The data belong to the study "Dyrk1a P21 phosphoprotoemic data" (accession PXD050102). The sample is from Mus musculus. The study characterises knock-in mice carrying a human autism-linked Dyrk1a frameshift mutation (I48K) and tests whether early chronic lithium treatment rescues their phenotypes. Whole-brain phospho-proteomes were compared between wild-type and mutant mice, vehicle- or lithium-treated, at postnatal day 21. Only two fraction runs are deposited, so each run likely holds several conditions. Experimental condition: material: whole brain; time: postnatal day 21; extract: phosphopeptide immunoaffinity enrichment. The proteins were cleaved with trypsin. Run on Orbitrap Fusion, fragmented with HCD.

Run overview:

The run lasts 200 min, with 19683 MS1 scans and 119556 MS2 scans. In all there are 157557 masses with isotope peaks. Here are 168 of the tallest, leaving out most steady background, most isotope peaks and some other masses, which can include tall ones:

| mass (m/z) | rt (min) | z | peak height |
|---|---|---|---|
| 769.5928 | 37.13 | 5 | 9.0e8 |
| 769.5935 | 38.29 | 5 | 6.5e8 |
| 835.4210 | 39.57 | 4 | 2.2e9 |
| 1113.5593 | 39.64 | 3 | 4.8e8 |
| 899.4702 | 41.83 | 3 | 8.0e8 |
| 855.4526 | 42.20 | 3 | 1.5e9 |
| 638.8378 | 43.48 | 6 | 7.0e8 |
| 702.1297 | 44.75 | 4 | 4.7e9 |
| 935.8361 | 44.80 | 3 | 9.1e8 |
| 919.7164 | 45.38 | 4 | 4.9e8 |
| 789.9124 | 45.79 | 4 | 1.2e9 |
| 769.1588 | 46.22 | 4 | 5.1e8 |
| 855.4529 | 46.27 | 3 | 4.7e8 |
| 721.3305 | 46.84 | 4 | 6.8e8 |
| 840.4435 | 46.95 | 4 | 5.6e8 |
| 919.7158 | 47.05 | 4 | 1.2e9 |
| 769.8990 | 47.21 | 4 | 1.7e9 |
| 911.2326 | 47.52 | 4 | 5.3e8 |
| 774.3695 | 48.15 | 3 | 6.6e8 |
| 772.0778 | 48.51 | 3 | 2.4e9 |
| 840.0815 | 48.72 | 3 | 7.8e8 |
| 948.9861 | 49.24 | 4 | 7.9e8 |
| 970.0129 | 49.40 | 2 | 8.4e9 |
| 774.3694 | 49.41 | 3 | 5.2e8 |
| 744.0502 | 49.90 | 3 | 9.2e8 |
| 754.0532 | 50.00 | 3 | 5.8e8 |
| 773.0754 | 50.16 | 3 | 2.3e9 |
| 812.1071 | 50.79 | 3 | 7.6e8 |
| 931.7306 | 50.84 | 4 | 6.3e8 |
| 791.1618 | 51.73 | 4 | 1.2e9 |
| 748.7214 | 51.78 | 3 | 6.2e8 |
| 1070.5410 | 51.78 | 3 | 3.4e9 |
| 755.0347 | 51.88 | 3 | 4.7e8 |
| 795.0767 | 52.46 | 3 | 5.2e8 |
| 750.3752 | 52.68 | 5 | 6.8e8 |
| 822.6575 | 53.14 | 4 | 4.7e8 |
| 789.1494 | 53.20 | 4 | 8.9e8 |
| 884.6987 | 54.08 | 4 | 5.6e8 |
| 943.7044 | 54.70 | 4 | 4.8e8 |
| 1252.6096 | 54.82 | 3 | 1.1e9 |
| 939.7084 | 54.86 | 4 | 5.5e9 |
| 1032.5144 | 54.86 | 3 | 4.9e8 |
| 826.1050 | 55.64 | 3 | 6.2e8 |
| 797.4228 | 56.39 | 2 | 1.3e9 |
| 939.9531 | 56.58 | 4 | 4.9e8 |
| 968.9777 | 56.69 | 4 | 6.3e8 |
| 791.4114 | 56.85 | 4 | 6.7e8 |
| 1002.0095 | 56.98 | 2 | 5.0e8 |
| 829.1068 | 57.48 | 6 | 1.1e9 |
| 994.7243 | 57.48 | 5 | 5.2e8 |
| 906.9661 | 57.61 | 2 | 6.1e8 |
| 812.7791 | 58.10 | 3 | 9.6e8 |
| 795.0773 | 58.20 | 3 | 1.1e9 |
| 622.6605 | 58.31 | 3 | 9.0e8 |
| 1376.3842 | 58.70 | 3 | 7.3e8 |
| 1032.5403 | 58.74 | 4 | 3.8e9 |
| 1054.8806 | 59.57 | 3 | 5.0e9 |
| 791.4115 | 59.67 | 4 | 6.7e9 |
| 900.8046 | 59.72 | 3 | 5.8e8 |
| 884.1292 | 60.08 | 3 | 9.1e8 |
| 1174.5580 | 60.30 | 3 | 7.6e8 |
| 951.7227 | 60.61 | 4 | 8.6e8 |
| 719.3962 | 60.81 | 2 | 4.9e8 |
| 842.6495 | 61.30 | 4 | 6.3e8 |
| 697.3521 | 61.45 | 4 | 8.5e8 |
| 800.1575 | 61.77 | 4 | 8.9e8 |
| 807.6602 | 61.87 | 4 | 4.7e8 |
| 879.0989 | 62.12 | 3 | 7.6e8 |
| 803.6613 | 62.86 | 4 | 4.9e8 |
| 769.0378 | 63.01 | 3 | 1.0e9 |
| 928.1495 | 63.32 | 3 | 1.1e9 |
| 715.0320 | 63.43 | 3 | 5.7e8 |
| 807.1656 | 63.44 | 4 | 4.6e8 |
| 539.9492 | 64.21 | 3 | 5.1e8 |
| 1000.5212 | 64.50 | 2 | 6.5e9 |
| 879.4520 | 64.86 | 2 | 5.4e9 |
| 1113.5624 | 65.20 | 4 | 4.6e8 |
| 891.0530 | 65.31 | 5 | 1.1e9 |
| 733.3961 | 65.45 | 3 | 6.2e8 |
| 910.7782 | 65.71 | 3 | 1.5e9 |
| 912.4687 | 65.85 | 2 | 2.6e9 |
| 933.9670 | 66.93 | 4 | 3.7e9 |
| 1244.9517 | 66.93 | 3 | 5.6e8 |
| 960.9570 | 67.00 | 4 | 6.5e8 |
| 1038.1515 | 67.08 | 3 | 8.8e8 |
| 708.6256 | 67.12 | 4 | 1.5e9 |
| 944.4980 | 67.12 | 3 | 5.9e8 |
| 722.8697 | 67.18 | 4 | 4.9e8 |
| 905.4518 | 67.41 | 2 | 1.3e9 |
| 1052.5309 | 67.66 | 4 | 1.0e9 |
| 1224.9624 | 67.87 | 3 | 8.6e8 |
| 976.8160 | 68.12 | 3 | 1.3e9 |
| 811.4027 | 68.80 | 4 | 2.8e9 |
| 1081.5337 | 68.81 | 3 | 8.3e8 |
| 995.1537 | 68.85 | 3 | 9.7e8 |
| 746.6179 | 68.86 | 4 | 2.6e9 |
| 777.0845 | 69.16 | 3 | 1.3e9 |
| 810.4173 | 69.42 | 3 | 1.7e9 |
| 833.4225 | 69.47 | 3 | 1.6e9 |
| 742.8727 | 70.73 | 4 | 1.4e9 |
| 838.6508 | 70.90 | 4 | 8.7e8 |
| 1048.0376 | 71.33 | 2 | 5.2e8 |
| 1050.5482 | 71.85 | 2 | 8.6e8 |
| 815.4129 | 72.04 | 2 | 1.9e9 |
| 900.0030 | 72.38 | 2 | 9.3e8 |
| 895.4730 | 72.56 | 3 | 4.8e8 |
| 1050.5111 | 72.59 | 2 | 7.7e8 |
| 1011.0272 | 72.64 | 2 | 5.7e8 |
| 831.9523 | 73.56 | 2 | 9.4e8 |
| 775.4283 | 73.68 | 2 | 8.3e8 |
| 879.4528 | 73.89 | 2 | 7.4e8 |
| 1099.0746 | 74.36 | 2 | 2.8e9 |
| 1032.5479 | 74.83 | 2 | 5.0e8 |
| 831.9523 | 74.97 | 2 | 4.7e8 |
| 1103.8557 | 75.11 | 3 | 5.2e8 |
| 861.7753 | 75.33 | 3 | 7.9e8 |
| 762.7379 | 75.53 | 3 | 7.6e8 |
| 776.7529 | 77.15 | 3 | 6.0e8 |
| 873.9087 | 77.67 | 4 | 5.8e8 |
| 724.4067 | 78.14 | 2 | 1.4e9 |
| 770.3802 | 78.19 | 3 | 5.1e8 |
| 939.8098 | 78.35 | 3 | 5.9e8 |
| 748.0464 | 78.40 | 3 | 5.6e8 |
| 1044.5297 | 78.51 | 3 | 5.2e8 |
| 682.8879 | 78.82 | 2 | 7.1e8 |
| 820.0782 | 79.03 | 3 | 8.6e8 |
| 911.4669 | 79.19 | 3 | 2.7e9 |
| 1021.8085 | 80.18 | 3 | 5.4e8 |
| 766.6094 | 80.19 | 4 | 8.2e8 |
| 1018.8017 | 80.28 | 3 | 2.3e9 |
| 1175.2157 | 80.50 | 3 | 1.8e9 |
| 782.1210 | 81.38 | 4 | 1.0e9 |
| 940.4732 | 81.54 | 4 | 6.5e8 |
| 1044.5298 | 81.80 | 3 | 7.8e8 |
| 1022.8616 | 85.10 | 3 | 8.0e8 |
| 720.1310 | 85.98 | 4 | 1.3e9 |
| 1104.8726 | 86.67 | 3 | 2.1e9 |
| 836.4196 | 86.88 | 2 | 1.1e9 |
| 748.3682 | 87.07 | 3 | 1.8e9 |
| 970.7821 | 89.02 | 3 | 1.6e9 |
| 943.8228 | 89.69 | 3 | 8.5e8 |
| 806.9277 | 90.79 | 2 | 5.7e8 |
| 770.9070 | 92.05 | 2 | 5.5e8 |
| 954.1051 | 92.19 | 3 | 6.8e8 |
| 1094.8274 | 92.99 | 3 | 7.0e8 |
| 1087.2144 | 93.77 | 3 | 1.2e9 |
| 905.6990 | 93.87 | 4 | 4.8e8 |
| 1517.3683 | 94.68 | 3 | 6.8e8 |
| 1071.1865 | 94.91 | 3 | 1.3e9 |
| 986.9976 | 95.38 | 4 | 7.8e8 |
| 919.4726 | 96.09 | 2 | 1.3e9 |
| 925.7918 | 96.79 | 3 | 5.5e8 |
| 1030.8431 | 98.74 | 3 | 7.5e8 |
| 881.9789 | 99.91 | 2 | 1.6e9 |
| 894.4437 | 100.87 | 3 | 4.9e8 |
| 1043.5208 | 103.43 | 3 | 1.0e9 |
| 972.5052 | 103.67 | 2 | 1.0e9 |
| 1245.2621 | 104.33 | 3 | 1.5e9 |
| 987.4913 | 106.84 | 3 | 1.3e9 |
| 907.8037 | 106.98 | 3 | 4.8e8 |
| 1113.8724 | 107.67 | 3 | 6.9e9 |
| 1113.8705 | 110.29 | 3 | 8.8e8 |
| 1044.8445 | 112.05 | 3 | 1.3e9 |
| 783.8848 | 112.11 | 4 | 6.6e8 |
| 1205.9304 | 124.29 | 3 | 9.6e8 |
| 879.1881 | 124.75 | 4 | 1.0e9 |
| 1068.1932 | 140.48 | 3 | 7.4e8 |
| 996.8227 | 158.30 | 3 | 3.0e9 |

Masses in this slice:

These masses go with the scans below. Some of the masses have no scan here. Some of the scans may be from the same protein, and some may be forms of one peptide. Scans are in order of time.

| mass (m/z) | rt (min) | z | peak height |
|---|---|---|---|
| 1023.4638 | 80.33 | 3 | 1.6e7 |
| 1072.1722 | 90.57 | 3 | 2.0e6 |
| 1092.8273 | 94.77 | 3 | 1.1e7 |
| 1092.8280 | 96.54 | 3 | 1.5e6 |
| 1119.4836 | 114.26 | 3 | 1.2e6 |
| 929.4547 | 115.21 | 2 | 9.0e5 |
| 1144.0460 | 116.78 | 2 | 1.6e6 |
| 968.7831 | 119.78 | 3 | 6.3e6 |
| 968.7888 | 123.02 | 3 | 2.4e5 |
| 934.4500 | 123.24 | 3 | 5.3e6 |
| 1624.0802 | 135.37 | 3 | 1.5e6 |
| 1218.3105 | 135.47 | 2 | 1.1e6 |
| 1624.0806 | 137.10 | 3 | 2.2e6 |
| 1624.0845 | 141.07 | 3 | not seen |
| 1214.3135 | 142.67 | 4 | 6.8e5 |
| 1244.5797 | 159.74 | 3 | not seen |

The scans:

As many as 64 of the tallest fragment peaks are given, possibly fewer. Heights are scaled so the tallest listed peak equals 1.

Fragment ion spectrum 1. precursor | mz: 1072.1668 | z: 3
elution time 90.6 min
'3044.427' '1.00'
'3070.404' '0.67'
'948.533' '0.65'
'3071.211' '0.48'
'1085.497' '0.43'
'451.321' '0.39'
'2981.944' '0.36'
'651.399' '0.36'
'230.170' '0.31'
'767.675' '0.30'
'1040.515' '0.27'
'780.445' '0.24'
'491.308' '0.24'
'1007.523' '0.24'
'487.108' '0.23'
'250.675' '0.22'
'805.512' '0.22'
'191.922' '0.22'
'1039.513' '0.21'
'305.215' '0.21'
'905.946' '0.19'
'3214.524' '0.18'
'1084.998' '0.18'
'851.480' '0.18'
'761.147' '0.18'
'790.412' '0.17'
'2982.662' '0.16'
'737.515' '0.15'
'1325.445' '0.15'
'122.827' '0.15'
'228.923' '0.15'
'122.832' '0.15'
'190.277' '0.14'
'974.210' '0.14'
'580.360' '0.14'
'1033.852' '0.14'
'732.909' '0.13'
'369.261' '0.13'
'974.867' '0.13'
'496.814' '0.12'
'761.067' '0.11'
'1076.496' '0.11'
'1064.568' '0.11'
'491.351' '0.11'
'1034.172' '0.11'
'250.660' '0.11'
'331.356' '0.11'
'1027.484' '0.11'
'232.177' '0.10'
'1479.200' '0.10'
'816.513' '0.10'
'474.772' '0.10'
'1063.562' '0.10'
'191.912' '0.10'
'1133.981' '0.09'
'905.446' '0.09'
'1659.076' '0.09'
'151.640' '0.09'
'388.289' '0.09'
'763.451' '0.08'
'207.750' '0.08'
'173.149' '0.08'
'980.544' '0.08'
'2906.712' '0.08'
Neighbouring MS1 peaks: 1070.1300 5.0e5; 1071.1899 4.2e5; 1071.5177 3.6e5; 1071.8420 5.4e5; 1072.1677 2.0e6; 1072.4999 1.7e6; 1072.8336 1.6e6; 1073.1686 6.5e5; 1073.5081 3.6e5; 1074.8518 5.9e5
Annotation: 305.22: whole tag | 369.26: b(1) 2+ | 451.32: y(1) | 474.77: y(6) 2+ | 496.81: b(3)-H3PO4 2+ | 580.36: y(2) | 651.40: y(3) | 732.91: b(7)-H3PO4 2+ | 737.52: b(1) | 780.45: y(4) | 790.41: b(8)-H3PO4 2+ | 851.48: y(5) | 905.45: b(10)-H3PO4 2+ | 905.95: b(10)-H3PO4 2+ isotope | 948.53: y(6) | 1027.48: b(12)-H3PO4 2+ | 1039.51: precursor-H3PO4 3+ | 1063.56: y(7) | 1064.57: y(7) isotope | 1085.00: b(13)-H3PO4 2+ | 1085.50: b(13)-H3PO4 2+ isotope | 1133.98: b(13) 2+
First choice: (tmtpro)-K(tmtpro)WS(ph)LEDDDDDEDDPAEAEK(tmtpro)
Confidence in the match: secure, 99%
Protein: Probable ATP-dependent RNA helicase DDX46 (Ddx46, Q569Z5)

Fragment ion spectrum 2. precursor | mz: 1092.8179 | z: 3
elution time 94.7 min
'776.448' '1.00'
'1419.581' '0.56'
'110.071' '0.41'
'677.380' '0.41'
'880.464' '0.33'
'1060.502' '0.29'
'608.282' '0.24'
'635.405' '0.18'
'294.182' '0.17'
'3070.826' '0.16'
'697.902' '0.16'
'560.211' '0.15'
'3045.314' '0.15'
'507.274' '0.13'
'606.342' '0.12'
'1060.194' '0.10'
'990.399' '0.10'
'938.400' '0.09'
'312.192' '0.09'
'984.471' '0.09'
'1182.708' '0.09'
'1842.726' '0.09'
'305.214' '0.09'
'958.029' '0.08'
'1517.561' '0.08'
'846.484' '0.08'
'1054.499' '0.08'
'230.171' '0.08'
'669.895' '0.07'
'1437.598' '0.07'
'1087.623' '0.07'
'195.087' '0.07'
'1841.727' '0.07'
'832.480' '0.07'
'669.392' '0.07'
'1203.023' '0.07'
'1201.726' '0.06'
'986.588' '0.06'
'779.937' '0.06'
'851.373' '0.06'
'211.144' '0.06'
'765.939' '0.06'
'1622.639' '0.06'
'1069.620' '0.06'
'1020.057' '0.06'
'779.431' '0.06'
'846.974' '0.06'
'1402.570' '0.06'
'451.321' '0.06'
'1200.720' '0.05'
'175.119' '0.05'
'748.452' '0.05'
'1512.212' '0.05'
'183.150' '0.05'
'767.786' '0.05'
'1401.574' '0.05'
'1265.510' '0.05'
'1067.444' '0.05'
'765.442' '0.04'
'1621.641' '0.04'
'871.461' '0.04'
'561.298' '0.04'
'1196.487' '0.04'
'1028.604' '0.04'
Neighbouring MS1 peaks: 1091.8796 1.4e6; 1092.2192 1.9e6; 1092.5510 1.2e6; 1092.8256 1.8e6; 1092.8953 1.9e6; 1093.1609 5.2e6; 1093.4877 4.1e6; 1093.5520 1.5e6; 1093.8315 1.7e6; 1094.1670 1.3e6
Annotation: 110.07: Imm-H | 175.12: y(1) | 183.15: int. PL-CO | 195.09: int. HG | 211.14: int. PL | 294.18: int. PLT-H2O | 305.21: whole tag | 312.19: int. PLT | 507.27: b(2) | 606.34: b(3) | 608.28: y(5) | 669.39: b(10) 2+ | 669.90: b(10) 2+ isotope | 677.38: b(4) | 697.90: b(11) 2+ | 748.45: a(5) | 776.45: b(5) | 779.43: b(12) 2+ | 779.94: b(12) 2+ isotope | 851.37: y(8) | 871.46: b(14)-H2O 2+ | 880.46: b(14) 2+ | 938.40: y(9) | 986.59: b(7) | 1067.44: y(10) | 1069.62: b(8)-H2O | 1087.62: b(8) | 1182.71: b(9)-H2O | 1196.49: y(11) | 1200.72: b(9) | 1201.73: b(9) isotope | 1265.51: y(12)-H3PO4 | 1419.58: y(14)-H3PO4 | 1517.56: y(14) | 1621.64: y(16)-H3PO4 | 1622.64: y(16)-H3PO4 isotope | 1841.73: y(18)-H3PO4 | 1842.73: y(18)-H3PO4 isotope
First choice: (tmtpro)-SDVAVPLTLHGYSDPGS(ph)EESGADC(cam)SVSR
Confidence in the match: probable, 90%
Protein: MAP6 domain-containing protein 1 (Map6d1, Q14BB9)

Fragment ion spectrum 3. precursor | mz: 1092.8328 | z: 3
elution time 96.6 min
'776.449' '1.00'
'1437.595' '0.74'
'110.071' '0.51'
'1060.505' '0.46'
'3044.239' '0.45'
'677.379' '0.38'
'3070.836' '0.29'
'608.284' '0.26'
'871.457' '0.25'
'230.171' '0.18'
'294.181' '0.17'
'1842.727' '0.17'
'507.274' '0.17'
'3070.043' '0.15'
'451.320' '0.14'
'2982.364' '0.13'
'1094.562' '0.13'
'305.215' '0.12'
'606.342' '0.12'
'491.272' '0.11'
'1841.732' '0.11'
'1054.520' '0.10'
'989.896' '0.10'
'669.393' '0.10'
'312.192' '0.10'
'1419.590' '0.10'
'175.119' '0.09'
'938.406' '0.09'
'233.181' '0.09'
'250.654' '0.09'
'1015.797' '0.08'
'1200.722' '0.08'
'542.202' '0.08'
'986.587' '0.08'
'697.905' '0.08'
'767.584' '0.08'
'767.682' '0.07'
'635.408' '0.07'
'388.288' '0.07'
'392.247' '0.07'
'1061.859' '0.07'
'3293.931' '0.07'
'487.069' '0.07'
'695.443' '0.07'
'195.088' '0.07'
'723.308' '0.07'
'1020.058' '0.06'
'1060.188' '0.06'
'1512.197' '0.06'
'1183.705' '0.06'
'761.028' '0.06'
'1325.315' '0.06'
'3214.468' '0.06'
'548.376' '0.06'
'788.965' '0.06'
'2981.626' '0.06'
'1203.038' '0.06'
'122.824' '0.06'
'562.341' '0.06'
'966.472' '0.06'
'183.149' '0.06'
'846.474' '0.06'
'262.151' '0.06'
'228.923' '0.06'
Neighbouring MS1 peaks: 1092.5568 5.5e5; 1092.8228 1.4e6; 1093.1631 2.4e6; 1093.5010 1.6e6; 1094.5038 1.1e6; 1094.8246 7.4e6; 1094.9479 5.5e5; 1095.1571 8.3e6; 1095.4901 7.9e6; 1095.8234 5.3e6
Same precursor as scan 2, but 2 min later. A modification may sit on another residue here, which would move the fragments between the two sites. Shared peaks include scan 2's b(5), b(7), b(9), b(10) 2+, b(11) 2+, y(1), y(5) and y(9).
Annotation: 110.07: Imm-H | 175.12: y(1) | 195.09: int. HG | 262.15: y(2) | 294.18: int. PLT-H2O | 305.22: whole tag | 312.19: int. PLT | 392.25: b(1) | 507.27: b(2) | 606.34: b(3) | 608.28: y(5) | 669.39: b(10) 2+ | 677.38: b(4) | 697.91: b(11) 2+ | 723.31: y(6) | 776.45: b(5) | 871.46: b(14)-H3PO4 2+ | 938.41: y(9) | 986.59: b(7) | 989.90: y(19)-H3PO4 2+ | 1200.72: b(9) | 1419.59: y(14)-H2O | 1437.60: y(14) | 1841.73: y(18)-H3PO4 | 1842.73: y(18)-H3PO4 isotope
First choice: (tmtpro)-SDVAVPLTLHGYS(ph)DPGSEESGADC(cam)SVSR
Confidence in the match: secure, 99%
Protein: MAP6 domain-containing protein 1 (Map6d1, Q14BB9)

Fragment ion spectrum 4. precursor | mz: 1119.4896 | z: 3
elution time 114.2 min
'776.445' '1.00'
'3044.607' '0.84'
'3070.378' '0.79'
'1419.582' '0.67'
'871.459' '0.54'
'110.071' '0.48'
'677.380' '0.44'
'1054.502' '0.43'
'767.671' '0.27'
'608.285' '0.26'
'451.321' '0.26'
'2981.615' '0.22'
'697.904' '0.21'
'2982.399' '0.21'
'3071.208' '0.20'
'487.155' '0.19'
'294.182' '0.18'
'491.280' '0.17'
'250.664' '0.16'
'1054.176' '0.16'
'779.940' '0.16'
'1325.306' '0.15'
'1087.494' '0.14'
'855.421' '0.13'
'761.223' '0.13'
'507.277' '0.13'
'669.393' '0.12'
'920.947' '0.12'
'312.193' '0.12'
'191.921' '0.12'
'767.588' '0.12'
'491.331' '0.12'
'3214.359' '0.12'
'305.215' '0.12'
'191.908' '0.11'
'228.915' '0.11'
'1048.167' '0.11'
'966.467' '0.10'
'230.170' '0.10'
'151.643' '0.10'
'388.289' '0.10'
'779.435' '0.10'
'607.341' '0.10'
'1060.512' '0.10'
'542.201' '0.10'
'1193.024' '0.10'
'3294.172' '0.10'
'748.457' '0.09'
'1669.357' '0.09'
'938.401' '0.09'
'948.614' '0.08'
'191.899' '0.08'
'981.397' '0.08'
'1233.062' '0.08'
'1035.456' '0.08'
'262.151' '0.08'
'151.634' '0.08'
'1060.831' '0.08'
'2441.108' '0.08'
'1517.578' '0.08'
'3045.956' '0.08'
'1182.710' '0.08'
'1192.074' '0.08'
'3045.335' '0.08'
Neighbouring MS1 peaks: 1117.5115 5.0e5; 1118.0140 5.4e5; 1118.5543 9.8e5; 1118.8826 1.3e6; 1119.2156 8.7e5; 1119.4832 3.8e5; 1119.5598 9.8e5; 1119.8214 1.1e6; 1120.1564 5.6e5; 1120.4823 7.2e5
Against scan 3, this peptide measures about 79.97 Da heavier. Shared peaks include that scan's b(2), b(4), b(5), b(10) 2+, b(11) 2+, y(2), y(5) and y(9).
Annotation: 110.07: Imm-H | 262.15: y(2) | 294.18: int. PLT-H2O | 305.22: whole tag | 312.19: int. PLT | 507.28: b(2) | 608.29: y(5) | 669.39: b(10) 2+ | 677.38: b(4) | 697.90: b(11) 2+ | 748.46: a(5) | 776.45: b(5) | 779.44: b(12) 2+ | 779.94: b(12) 2+ isotope | 871.46: b(14)-H3PO4 2+ | 938.40: y(9) | 1182.71: b(9)-H2O | 1233.06: b(21)-H3PO4 2+ | 1419.58: y(14)-H3PO4
First choice: (tmtpro)-SDVAVPLTLHGYS(ph)DPGS(ph)EESGADC(cam)SVSR
Confidence in the match: probable, 85%
Alternatives: (tmtpro)-SDVAVPLTLHGYS(ph)DPGSEES(ph)GADC(cam)SVSR [outside chance, 5%]
Positional isomers that this scan does not fully resolve.
Protein: MAP6 domain-containing protein 1 (Map6d1, Q14BB9)

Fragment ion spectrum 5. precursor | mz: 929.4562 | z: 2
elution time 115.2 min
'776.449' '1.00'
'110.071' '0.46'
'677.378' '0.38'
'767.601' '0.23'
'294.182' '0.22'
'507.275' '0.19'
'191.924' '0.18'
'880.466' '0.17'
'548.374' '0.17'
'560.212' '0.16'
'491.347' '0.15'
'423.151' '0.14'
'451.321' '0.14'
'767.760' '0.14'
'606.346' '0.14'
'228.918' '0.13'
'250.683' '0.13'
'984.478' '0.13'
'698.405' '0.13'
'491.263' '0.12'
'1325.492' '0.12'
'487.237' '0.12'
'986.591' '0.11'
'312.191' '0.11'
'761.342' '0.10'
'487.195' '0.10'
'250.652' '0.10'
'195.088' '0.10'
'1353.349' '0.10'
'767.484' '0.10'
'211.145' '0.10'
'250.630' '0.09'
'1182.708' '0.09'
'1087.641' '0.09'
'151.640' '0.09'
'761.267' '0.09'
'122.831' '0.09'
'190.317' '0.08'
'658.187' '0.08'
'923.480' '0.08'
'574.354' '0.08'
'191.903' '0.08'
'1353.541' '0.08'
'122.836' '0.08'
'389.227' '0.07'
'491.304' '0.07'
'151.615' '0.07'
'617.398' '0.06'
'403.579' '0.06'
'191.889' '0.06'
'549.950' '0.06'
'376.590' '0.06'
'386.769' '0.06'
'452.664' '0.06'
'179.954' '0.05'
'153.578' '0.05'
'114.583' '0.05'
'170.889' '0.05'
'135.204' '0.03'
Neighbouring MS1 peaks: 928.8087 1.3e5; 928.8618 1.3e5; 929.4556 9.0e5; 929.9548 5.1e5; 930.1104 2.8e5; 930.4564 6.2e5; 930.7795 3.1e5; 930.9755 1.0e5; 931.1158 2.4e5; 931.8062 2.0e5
Against scan 2, this peptide measures about 1418.53 Da lighter. Recurring here: that scan's b(2), b(3), b(4), b(5), b(7) and b(8).
Annotation: 110.07: Imm-H | 195.09: int. HG | 211.15: int. PL | 294.18: int. PLT-H2O | 312.19: int. PLT | 423.15: y(4)-H3PO4 | 507.28: b(2) | 560.21: y(5)-H3PO4 | 606.35: b(3) | 658.19: y(5) | 677.38: b(4) | 776.45: b(5) | 880.47: precursor-H3PO4 2+ | 984.48: y(9)-H3PO4 | 986.59: b(7) | 1087.64: b(8) | 1182.71: b(9)-H2O
First choice: (tmtpro)-SDVAVPLTLHGYS(ph)D
Confidence in the match: secure, 99%
Protein: MAP6 domain-containing protein 1 (Map6d1, Q14BB9)

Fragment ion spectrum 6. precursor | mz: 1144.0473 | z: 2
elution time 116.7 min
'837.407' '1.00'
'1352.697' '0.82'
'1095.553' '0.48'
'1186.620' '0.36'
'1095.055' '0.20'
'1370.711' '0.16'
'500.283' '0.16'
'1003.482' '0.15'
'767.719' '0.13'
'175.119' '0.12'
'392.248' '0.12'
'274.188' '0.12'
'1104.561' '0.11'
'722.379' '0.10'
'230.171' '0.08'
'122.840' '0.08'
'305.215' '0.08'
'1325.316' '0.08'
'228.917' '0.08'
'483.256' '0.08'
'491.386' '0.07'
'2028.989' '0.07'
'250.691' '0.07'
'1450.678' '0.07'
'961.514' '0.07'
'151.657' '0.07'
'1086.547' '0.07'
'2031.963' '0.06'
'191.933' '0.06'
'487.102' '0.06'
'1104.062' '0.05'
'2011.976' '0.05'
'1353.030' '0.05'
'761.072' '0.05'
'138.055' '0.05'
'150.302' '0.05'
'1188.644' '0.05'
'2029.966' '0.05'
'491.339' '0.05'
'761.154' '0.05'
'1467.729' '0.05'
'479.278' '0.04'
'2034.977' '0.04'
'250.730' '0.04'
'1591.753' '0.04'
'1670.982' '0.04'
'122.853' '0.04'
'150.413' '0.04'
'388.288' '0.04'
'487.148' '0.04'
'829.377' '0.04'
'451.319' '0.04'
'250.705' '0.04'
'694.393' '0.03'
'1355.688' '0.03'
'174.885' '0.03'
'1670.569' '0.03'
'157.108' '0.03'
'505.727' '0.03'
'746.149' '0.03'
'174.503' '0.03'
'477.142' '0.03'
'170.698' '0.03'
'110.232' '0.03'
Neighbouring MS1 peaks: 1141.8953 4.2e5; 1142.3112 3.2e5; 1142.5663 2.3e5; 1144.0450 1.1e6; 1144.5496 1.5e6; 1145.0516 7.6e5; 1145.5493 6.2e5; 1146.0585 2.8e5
Annotation: 157.11: y(1)-H2O | 175.12: y(1) | 274.19: y(2) | 305.22: whole tag | 392.25: b(1) | 477.14: int. DPS(ph)P | 479.28: b(2) | 483.26: y(4)-NH3 | 500.28: y(4) | 722.38: b(4) | 837.41: b(5) | 961.51: y(8) | 1003.48: b(7)-H3PO4 | 1095.06: precursor-H3PO4 2+ | 1095.55: precursor-H3PO4 2+ isotope | 1186.62: y(11) | 1352.70: y(13)-H3PO4 | 1450.68: y(13) | 1467.73: y(14)-H3PO4
First choice: (tmtpro)-SSGWDPS(ph)PGASFQVPEVR
Confidence in the match: secure, 99%
Protein: MAP6 domain-containing protein 1 (Map6d1, Q14BB9)

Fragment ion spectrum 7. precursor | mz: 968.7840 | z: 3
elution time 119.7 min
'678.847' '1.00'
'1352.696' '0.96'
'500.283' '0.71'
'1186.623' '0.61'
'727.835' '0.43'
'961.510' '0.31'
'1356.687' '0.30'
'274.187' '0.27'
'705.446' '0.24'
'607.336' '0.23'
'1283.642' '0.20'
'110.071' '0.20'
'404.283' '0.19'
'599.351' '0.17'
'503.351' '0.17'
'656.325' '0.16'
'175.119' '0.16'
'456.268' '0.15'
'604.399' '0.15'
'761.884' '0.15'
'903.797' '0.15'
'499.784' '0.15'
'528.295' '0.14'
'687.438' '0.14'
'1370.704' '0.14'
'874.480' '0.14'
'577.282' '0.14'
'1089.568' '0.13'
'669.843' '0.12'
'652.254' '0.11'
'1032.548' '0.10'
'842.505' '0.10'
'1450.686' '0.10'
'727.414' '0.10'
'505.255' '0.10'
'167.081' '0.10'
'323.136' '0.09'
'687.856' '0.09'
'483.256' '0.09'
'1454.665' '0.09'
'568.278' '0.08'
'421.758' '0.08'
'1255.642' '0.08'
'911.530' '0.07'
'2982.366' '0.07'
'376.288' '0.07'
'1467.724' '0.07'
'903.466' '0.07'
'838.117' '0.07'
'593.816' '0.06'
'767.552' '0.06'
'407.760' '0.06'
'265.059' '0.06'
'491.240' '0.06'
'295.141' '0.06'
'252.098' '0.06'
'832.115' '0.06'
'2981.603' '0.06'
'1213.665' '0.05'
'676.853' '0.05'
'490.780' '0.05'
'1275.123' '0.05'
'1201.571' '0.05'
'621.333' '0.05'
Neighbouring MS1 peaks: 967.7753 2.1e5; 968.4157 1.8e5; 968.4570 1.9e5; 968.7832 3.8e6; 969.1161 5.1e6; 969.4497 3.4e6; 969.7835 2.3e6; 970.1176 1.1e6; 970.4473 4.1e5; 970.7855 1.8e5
Relative to scan 6, this peptide measures about 617.25 Da heavier. Shared peaks include scan 6's y(1), y(2), y(4), y(8) and y(11). Shifted by that mass: scan 6's b(5) to 1454.67 (b(10) here).
Annotation: 110.07: Imm-H | 175.12: y(1) | 265.06: int. PS(ph) | 274.19: y(2) | 376.29: a(1) | 404.28: b(1) | 421.76: b(5) 2+ | 456.27: b(6)-H3PO4 2+ | 483.26: y(4)-NH3 | 499.78: b(7)-H3PO4 2+ | 500.28: y(4) | 503.35: b(2) | 505.26: b(6) 2+ | 528.30: b(8)-H3PO4 2+ | 568.28: b(8)-H2O 2+ | 577.28: b(8) 2+ | 593.82: y(11) 2+ | 599.35: y(5) | 604.40: b(3) | 621.33: b(9)-H3PO4 2+ | 676.85: y(13)-H3PO4 2+ | 678.85: b(10)-H3PO4 2+ | 687.44: b(4)-H2O | 705.45: b(4) | 727.41: y(6) | 727.84: b(10) 2+ | 842.51: b(5) | 874.48: y(7) | 911.53: b(6)-H3PO4 | 961.51: y(8) | 1032.55: y(9) | 1089.57: y(10) | 1186.62: y(11) | 1255.64: y(12)-H3PO4 | 1352.70: y(13)-H3PO4 | 1356.69: b(10)-H3PO4 | 1454.67: b(10) | 1467.72: y(14)-H3PO4
First choice: (tmtpro)-VVTTHS(ph)SGWDPS(ph)PGASFQVPEVR
Confidence in the match: secure, 98%
Protein: MAP6 domain-containing protein 1 (Map6d1, Q14BB9)

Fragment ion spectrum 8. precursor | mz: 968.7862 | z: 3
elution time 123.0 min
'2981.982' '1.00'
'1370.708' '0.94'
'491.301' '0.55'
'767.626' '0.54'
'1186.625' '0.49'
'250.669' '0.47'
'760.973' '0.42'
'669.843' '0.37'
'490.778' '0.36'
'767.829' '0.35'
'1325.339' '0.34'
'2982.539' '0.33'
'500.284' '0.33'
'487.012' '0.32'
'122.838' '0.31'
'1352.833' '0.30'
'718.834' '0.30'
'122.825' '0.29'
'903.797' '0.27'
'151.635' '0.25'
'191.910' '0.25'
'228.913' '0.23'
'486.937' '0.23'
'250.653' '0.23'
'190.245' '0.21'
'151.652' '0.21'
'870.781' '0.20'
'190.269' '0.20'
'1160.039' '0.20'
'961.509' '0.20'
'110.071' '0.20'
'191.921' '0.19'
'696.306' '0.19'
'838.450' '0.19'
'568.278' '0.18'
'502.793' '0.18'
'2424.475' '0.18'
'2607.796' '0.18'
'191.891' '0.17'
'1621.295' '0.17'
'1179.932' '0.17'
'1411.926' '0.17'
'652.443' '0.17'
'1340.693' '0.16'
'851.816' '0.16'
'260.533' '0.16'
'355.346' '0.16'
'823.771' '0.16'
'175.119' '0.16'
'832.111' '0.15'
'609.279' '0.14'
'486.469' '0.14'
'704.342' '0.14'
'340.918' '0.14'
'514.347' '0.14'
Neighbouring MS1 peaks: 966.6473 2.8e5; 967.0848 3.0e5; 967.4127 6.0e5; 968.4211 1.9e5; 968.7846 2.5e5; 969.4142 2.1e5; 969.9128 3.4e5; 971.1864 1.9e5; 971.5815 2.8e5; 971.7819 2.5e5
Annotation: 110.07: Imm-H | 175.12: y(1) | 500.28: y(4) | 568.28: b(8)-H3PO4 2+ | 718.83: b(10)-H3PO4 2+ | 767.83: b(10) 2+ | 961.51: y(8) | 1186.63: y(11) | 1370.71: y(13)
First choice: (tmtpro)-VVT(ph)THS(ph)SGWDPSPGASFQVPEVR
Confidence in the match: outside chance, 20%
Alternatives: (tmtpro)-VVTT(ph)HS(ph)SGWDPSPGASFQVPEVR [outside chance, 15%]; (tmtpro)-VVTT(ph)HSS(ph)GWDPSPGASFQVPEVR [outside chance, 15%]; (tmtpro)-VVT(ph)THSS(ph)GWDPSPGASFQVPEVR [outside chance, 15%]
Positional isomers that this scan does not fully resolve.
Protein: MAP6 domain-containing protein 1 (Map6d1, Q14BB9), if the peptide is right

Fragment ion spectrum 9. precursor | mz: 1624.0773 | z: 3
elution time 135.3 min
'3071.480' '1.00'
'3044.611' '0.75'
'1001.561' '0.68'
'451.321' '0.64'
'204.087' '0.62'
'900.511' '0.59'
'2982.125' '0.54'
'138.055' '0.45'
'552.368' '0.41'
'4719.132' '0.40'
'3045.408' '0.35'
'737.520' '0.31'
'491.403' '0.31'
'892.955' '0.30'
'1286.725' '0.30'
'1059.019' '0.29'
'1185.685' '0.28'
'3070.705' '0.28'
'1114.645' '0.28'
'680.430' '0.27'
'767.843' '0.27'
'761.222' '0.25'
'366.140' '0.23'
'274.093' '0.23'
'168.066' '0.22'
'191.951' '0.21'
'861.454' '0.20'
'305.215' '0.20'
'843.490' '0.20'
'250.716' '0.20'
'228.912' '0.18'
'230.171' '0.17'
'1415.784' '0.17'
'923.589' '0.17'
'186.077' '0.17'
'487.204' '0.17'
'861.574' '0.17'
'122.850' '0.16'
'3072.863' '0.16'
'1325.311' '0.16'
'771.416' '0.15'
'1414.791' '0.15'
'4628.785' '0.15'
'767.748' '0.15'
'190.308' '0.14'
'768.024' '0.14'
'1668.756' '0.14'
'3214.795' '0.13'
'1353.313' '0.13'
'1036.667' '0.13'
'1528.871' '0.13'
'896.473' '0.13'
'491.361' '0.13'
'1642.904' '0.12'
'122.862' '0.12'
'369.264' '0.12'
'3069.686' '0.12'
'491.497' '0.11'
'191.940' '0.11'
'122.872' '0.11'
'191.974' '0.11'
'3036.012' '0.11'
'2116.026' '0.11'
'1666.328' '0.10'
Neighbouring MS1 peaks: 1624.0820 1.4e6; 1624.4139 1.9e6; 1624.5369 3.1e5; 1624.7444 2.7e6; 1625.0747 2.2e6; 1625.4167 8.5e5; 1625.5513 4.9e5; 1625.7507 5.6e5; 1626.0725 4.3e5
Annotation: 305.22: whole tag | 369.26: b(1) 2+ | 451.32: y(1) | 487.20: int. EEEV | 552.37: y(2) | 680.43: y(3) | 737.52: b(1) | 771.42: b(8) 2+ | 843.49: y(4) | 892.96: b(10) 2+ | 900.51: y(5) | 923.59: b(3) | 1001.56: y(6) | 1036.67: b(4) | 1114.65: y(7) | 1185.69: y(8) | 1286.73: y(9) | 1414.79: y(10) | 1415.78: y(10) isotope | 1642.90: y(12) | 2116.03: b(13)
First choice: (tmtpro)-K(tmtpro)GELM(ox)ENDQDAMEYS(ph)S(ph)EEEEVDLQTALTGYQTK(tmtpro)
Confidence in the match: uncertain, 60%
Alternatives: (tmtpro)-K(tmtpro)GELM(ox)ENDQDAMEY(ph)S(ph)SEEEEVDLQTALTGYQTK(tmtpro) [outside chance, 20%]; (tmtpro)-K(tmtpro)GELM(ox)ENDQDAMEY(ph)SS(ph)EEEEVDLQTALTGYQTK(tmtpro) [outside chance, 20%]
Positional isomers that this scan does not fully resolve.
Protein: Probable ATP-dependent RNA helicase DDX46 (Ddx46, Q569Z5)

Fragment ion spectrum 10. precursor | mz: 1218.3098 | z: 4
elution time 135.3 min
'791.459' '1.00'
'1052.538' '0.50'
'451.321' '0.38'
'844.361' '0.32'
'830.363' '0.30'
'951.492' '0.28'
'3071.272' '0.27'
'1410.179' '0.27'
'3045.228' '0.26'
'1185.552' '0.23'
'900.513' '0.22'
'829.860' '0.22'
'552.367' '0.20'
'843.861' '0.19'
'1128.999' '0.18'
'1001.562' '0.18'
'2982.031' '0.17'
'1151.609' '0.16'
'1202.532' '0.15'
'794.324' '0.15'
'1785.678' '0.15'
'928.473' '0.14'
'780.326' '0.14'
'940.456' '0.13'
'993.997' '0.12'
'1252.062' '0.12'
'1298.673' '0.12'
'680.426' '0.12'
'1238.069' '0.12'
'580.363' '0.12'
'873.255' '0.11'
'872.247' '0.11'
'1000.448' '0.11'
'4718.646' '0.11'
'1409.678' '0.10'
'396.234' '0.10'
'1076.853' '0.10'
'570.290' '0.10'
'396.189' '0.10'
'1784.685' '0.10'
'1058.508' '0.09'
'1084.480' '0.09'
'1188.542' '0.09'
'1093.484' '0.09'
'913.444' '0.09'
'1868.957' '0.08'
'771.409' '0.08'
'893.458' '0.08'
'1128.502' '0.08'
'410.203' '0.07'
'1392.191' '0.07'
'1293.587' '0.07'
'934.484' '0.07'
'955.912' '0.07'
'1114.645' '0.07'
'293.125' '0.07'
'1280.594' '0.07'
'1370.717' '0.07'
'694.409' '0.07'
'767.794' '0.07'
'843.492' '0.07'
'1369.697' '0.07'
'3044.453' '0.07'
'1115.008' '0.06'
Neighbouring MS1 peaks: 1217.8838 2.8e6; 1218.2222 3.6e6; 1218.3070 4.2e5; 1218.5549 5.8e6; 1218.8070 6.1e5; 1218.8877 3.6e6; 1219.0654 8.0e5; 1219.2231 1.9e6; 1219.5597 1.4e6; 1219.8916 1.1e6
Annotation: 451.32: y(1) | 552.37: y(2) | 680.43: y(3) | 771.41: b(8) 2+ | 843.49: y(4) | 900.51: y(5) | 928.47: b(11) 2+ | 994.00: b(12) 2+ | 1001.56: y(6) | 1058.51: b(13) 2+ | 1114.65: y(7)
First choice: (tmtpro)-K(tmtpro)GELM(ox)ENDQDAMEYS(ph)S(ph)EEEEVDLQTALTGYQTK(tmtpro)
Confidence in the match: outside chance, 30%
Alternatives: (tmtpro)-K(tmtpro)GELM(ox)ENDQDAMEYSS(ph)EEEEVDLQT(ph)ALTGYQTK(tmtpro) [outside chance, 15%]; (tmtpro)-K(tmtpro)GELM(ox)ENDQDAMEYS(ph)SEEEEVDLQT(ph)ALTGYQTK(tmtpro) [outside chance, 15%]; (tmtpro)-K(tmtpro)GELM(ox)ENDQDAMEY(ph)SS(ph)EEEEVDLQTALTGYQTK(tmtpro) [outside chance, 10%]
Positional isomers that this scan does not fully resolve.
Protein: Probable ATP-dependent RNA helicase DDX46 (Ddx46, Q569Z5), if the peptide is right

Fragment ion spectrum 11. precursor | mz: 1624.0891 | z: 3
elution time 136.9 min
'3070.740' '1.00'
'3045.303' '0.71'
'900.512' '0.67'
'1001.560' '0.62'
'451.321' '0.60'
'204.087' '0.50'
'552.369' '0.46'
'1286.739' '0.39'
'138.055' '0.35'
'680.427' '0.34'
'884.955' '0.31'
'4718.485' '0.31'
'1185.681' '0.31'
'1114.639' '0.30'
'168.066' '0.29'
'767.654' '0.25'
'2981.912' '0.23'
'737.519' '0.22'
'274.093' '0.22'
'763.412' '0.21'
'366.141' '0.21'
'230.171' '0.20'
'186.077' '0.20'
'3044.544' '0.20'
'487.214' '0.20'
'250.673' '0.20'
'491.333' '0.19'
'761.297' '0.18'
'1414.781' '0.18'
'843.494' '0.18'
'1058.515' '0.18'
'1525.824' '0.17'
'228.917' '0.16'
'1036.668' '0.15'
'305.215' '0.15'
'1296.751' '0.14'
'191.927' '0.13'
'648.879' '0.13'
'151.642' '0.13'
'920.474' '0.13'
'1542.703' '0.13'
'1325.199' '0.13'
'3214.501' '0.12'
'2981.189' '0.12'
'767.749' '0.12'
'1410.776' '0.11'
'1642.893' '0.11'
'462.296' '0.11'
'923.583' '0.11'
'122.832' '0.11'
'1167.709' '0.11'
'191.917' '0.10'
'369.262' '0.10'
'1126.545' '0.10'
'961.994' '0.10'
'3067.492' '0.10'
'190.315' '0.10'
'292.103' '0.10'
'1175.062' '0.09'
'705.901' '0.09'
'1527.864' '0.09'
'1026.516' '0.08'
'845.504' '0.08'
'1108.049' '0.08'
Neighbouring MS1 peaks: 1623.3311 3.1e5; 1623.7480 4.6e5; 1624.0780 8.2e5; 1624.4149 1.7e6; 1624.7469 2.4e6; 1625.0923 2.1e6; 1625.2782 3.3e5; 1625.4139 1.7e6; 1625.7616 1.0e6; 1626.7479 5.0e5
Annotation: 305.22: whole tag | 369.26: b(1) 2+ | 451.32: y(1) | 462.30: b(3) 2+ | 552.37: y(2) | 648.88: b(6) 2+ | 680.43: y(3) | 705.90: b(7) 2+ | 737.52: b(1) | 763.41: b(8) 2+ | 843.49: y(4) | 884.96: b(10) 2+ | 900.51: y(5) | 920.47: b(11) 2+ | 923.58: b(3) | 1001.56: y(6) | 1036.67: b(4) | 1058.52: b(13) 2+ | 1114.64: y(7) | 1167.71: b(5) | 1185.68: y(8) | 1286.74: y(9) | 1296.75: b(6) | 1414.78: y(10) | 1525.82: b(8) | 1527.86: y(11) | 1642.89: y(12)
First choice: (tmtpro)-K(tmtpro)GELMENDQDAM(ox)EYS(ph)S(ph)EEEEVDLQTALTGYQTK(tmtpro)
Confidence in the match: uncertain, 55%
Alternatives: (tmtpro)-K(tmtpro)GELMENDQDAM(ox)EY(ph)SS(ph)EEEEVDLQTALTGYQTK(tmtpro) [outside chance, 25%]; (tmtpro)-K(tmtpro)GELMENDQDAM(ox)EY(ph)S(ph)SEEEEVDLQTALTGYQTK(tmtpro) [outside chance, 20%]
Positional isomers that this scan does not fully resolve.
Protein: Probable ATP-dependent RNA helicase DDX46 (Ddx46, Q569Z5)

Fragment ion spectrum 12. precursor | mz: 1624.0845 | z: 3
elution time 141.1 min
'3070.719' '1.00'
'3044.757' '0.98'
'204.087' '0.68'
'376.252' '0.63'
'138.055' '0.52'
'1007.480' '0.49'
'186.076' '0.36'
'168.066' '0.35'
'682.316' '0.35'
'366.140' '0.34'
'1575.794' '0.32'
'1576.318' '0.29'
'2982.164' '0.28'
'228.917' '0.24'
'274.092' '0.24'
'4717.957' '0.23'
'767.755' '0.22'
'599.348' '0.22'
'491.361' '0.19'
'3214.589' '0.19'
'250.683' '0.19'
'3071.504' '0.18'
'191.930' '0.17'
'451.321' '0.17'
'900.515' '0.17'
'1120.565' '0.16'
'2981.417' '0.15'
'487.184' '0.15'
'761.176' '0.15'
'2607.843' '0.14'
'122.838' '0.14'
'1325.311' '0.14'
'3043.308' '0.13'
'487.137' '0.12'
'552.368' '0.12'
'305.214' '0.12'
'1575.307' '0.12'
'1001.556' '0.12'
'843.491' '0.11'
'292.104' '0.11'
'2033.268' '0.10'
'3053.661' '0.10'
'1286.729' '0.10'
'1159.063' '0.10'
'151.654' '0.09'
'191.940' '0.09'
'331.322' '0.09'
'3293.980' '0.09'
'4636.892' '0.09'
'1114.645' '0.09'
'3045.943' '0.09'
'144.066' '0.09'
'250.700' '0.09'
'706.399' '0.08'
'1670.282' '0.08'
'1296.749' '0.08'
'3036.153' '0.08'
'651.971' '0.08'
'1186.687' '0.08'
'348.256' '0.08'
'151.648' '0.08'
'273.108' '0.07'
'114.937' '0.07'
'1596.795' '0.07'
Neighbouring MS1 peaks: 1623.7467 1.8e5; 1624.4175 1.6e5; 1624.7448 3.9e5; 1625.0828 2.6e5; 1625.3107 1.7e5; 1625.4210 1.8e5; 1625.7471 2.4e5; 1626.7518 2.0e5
Annotation: 305.21: whole tag | 451.32: y(1) | 552.37: y(2) | 843.49: y(4) | 900.52: y(5) | 1001.56: y(6) | 1114.65: y(7) | 1120.57: y(17)-H2O 2+ | 1286.73: y(9) | 1296.75: b(6)
First choice: (tmtpro)-K(tmtpro)GELMENDQDAM(ox)EYS(ph)S(ph)EEEEVDLQTALTGYQTK(tmtpro)
Confidence in the match: uncertain, 45%
Alternatives: (tmtpro)-K(tmtpro)GELMENDQDAM(ox)EY(ph)SS(ph)EEEEVDLQTALTGYQTK(tmtpro) [outside chance, 20%]; (tmtpro)-K(tmtpro)GELMENDQDAM(ox)EY(ph)S(ph)SEEEEVDLQTALTGYQTK(tmtpro) [outside chance, 20%]
Positional isomers that this scan does not fully resolve.
Protein: Probable ATP-dependent RNA helicase DDX46 (Ddx46, Q569Z5)

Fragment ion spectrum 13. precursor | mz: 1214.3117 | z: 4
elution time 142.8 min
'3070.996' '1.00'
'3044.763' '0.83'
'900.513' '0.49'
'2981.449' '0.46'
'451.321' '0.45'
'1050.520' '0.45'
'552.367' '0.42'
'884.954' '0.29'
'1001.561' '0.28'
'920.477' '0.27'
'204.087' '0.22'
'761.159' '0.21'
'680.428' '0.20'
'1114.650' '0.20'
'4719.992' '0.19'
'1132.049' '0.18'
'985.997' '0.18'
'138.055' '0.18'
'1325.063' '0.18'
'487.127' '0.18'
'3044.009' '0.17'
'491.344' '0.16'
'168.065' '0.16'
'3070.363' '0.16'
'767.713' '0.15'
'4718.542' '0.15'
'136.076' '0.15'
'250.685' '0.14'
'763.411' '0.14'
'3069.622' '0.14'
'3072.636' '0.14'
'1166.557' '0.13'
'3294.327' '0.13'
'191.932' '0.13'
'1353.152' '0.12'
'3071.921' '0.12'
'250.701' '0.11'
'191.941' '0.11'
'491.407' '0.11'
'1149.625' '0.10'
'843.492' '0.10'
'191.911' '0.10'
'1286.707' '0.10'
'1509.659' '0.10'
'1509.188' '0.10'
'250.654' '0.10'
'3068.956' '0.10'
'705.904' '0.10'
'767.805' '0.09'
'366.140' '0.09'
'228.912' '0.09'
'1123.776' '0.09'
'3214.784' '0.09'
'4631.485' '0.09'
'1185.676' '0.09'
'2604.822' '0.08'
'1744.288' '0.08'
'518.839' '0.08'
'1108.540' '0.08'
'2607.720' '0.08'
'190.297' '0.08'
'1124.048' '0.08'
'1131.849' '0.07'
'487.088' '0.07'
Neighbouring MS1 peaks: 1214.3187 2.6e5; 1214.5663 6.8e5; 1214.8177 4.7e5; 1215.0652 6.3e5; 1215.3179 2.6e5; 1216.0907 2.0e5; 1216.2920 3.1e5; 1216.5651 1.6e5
Annotation: 136.08: Imm-Y | 451.32: y(1) | 518.84: b(4) 2+ | 552.37: y(2) | 680.43: y(3) | 705.90: b(7) 2+ | 763.41: b(8) 2+ | 843.49: y(4) | 884.95: b(10) 2+ | 900.51: y(5) | 920.48: b(11) 2+ | 986.00: b(12) 2+ | 1001.56: y(6) | 1050.52: b(13) 2+ | 1114.65: y(7) | 1132.05: b(14) 2+ | 1166.56: b(15)-H3PO4 2+ | 1185.68: y(8)
First choice: (tmtpro)-K(tmtpro)GELMENDQDAMEYS(ph)S(ph)EEEEVDLQTALTGYQTK(tmtpro)
Confidence in the match: uncertain, 45%
Alternatives: (tmtpro)-K(tmtpro)GELMENDQDAMEYS(ph)SEEEEVDLQT(ph)ALTGYQTK(tmtpro) [outside chance, 35%]; (tmtpro)-K(tmtpro)GELMENDQDAMEYSS(ph)EEEEVDLQT(ph)ALTGYQTK(tmtpro) [outside chance, 15%]
Positional isomers that this scan does not fully resolve.
Protein: Probable ATP-dependent RNA helicase DDX46 (Ddx46, Q569Z5)

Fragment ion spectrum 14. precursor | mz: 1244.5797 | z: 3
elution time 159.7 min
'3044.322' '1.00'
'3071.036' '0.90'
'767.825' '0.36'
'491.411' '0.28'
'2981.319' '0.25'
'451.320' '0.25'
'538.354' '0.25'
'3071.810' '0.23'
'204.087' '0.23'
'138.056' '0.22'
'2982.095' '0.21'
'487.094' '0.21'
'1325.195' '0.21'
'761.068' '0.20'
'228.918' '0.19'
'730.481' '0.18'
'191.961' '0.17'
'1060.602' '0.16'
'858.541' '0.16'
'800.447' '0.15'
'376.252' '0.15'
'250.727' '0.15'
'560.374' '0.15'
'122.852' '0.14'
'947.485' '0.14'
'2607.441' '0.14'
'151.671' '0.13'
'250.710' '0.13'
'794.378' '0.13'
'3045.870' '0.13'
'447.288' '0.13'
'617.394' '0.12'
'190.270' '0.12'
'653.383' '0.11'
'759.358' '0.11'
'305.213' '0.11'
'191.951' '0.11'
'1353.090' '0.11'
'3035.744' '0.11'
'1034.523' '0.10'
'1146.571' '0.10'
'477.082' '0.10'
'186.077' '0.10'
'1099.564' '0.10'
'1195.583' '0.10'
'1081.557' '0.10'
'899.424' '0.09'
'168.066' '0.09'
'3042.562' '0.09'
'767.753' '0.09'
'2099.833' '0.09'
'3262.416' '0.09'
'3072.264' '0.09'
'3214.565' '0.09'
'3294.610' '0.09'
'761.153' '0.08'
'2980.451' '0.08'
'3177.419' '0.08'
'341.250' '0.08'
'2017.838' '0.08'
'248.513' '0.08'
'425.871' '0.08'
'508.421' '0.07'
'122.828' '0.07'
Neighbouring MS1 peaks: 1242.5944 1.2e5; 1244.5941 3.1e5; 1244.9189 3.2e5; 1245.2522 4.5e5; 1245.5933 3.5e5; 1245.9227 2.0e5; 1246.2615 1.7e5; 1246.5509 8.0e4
Annotation: 305.21: whole tag | 376.25: b(1) | 447.29: b(2) | 451.32: y(1) | 538.35: y(2) | 560.37: b(3) | 617.39: b(4) | 653.38: y(3) | 730.48: b(5) | 800.45: y(4) | 858.54: b(6) | 947.49: y(5) | 1060.60: b(8)
First choice: (tmtpro)-AALGLQDSDDEDAAVDIDEQIES(ph)M(ox)FN(deam)SK(tmtpro)
Confidence in the match: probable, 90%
Protein: Probable ATP-dependent RNA helicase DDX46 (Ddx46, Q569Z5)

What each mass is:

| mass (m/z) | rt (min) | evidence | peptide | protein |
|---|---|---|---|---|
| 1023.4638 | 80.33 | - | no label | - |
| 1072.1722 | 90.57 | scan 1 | (tmtpro)-K(tmtpro)WS(ph)LEDDDDDEDDPAEAEK(tmtpro) | Ddx46 |
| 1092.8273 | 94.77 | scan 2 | (tmtpro)-SDVAVPLTLHGYSDPGS(ph)EESGADC(cam)SVSR | Map6d1 |
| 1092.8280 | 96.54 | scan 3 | (tmtpro)-SDVAVPLTLHGYS(ph)DPGSEESGADC(cam)SVSR | Map6d1 |
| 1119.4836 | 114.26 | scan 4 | (tmtpro)-SDVAVPLTLHGYS(ph)DPGS(ph)EESGADC(cam)SVSR (site uncertain) | Map6d1 |
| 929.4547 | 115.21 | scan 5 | (tmtpro)-SDVAVPLTLHGYS(ph)D | Map6d1 |
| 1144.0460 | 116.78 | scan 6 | (tmtpro)-SSGWDPS(ph)PGASFQVPEVR | Map6d1 |
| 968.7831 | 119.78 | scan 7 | (tmtpro)-VVTTHS(ph)SGWDPS(ph)PGASFQVPEVR | Map6d1 |
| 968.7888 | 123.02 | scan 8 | (tmtpro)-VVT(ph)THS(ph)SGWDPSPGASFQVPEVR (only a guess) | Map6d1, if the peptide is right |
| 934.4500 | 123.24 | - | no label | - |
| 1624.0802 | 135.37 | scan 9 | (tmtpro)-K(tmtpro)GELM(ox)ENDQDAMEYS(ph)S(ph)EEEEVDLQTALTGYQTK(tmtpro) (site uncertain) | Ddx46 |
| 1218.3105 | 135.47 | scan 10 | (tmtpro)-K(tmtpro)GELM(ox)ENDQDAMEYS(ph)S(ph)EEEEVDLQTALTGYQTK(tmtpro) (only a guess) | Ddx46, if the peptide is right |
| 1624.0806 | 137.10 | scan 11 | (tmtpro)-K(tmtpro)GELMENDQDAM(ox)EYS(ph)S(ph)EEEEVDLQTALTGYQTK(tmtpro) (site uncertain) | Ddx46 |
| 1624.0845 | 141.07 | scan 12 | (tmtpro)-K(tmtpro)GELMENDQDAM(ox)EYS(ph)S(ph)EEEEVDLQTALTGYQTK(tmtpro) (site uncertain) | Ddx46 |
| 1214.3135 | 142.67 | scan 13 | (tmtpro)-K(tmtpro)GELMENDQDAMEYS(ph)S(ph)EEEEVDLQTALTGYQTK(tmtpro) (site uncertain) | Ddx46 |
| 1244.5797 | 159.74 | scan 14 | (tmtpro)-AALGLQDSDDEDAAVDIDEQIES(ph)M(ox)FN(deam)SK(tmtpro) | Ddx46 |

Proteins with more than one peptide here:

- Scans 1, 9, 11, 12, 13 and 14: 3 peptides of Probable ATP-dependent RNA helicase DDX46 (Ddx46, Q569Z5). These scans cover residues 197-215, 281-313 and 797-824 of its 1032 residues. Scan 10 may belong here too.
- Scans 2, 3, 4, 5, 6 and 7: 4 peptides of MAP6 domain-containing protein 1 (Map6d1, Q14BB9). These scans cover residues 22-49 and 149-171 of its 191 residues. Scan 8 may belong here too.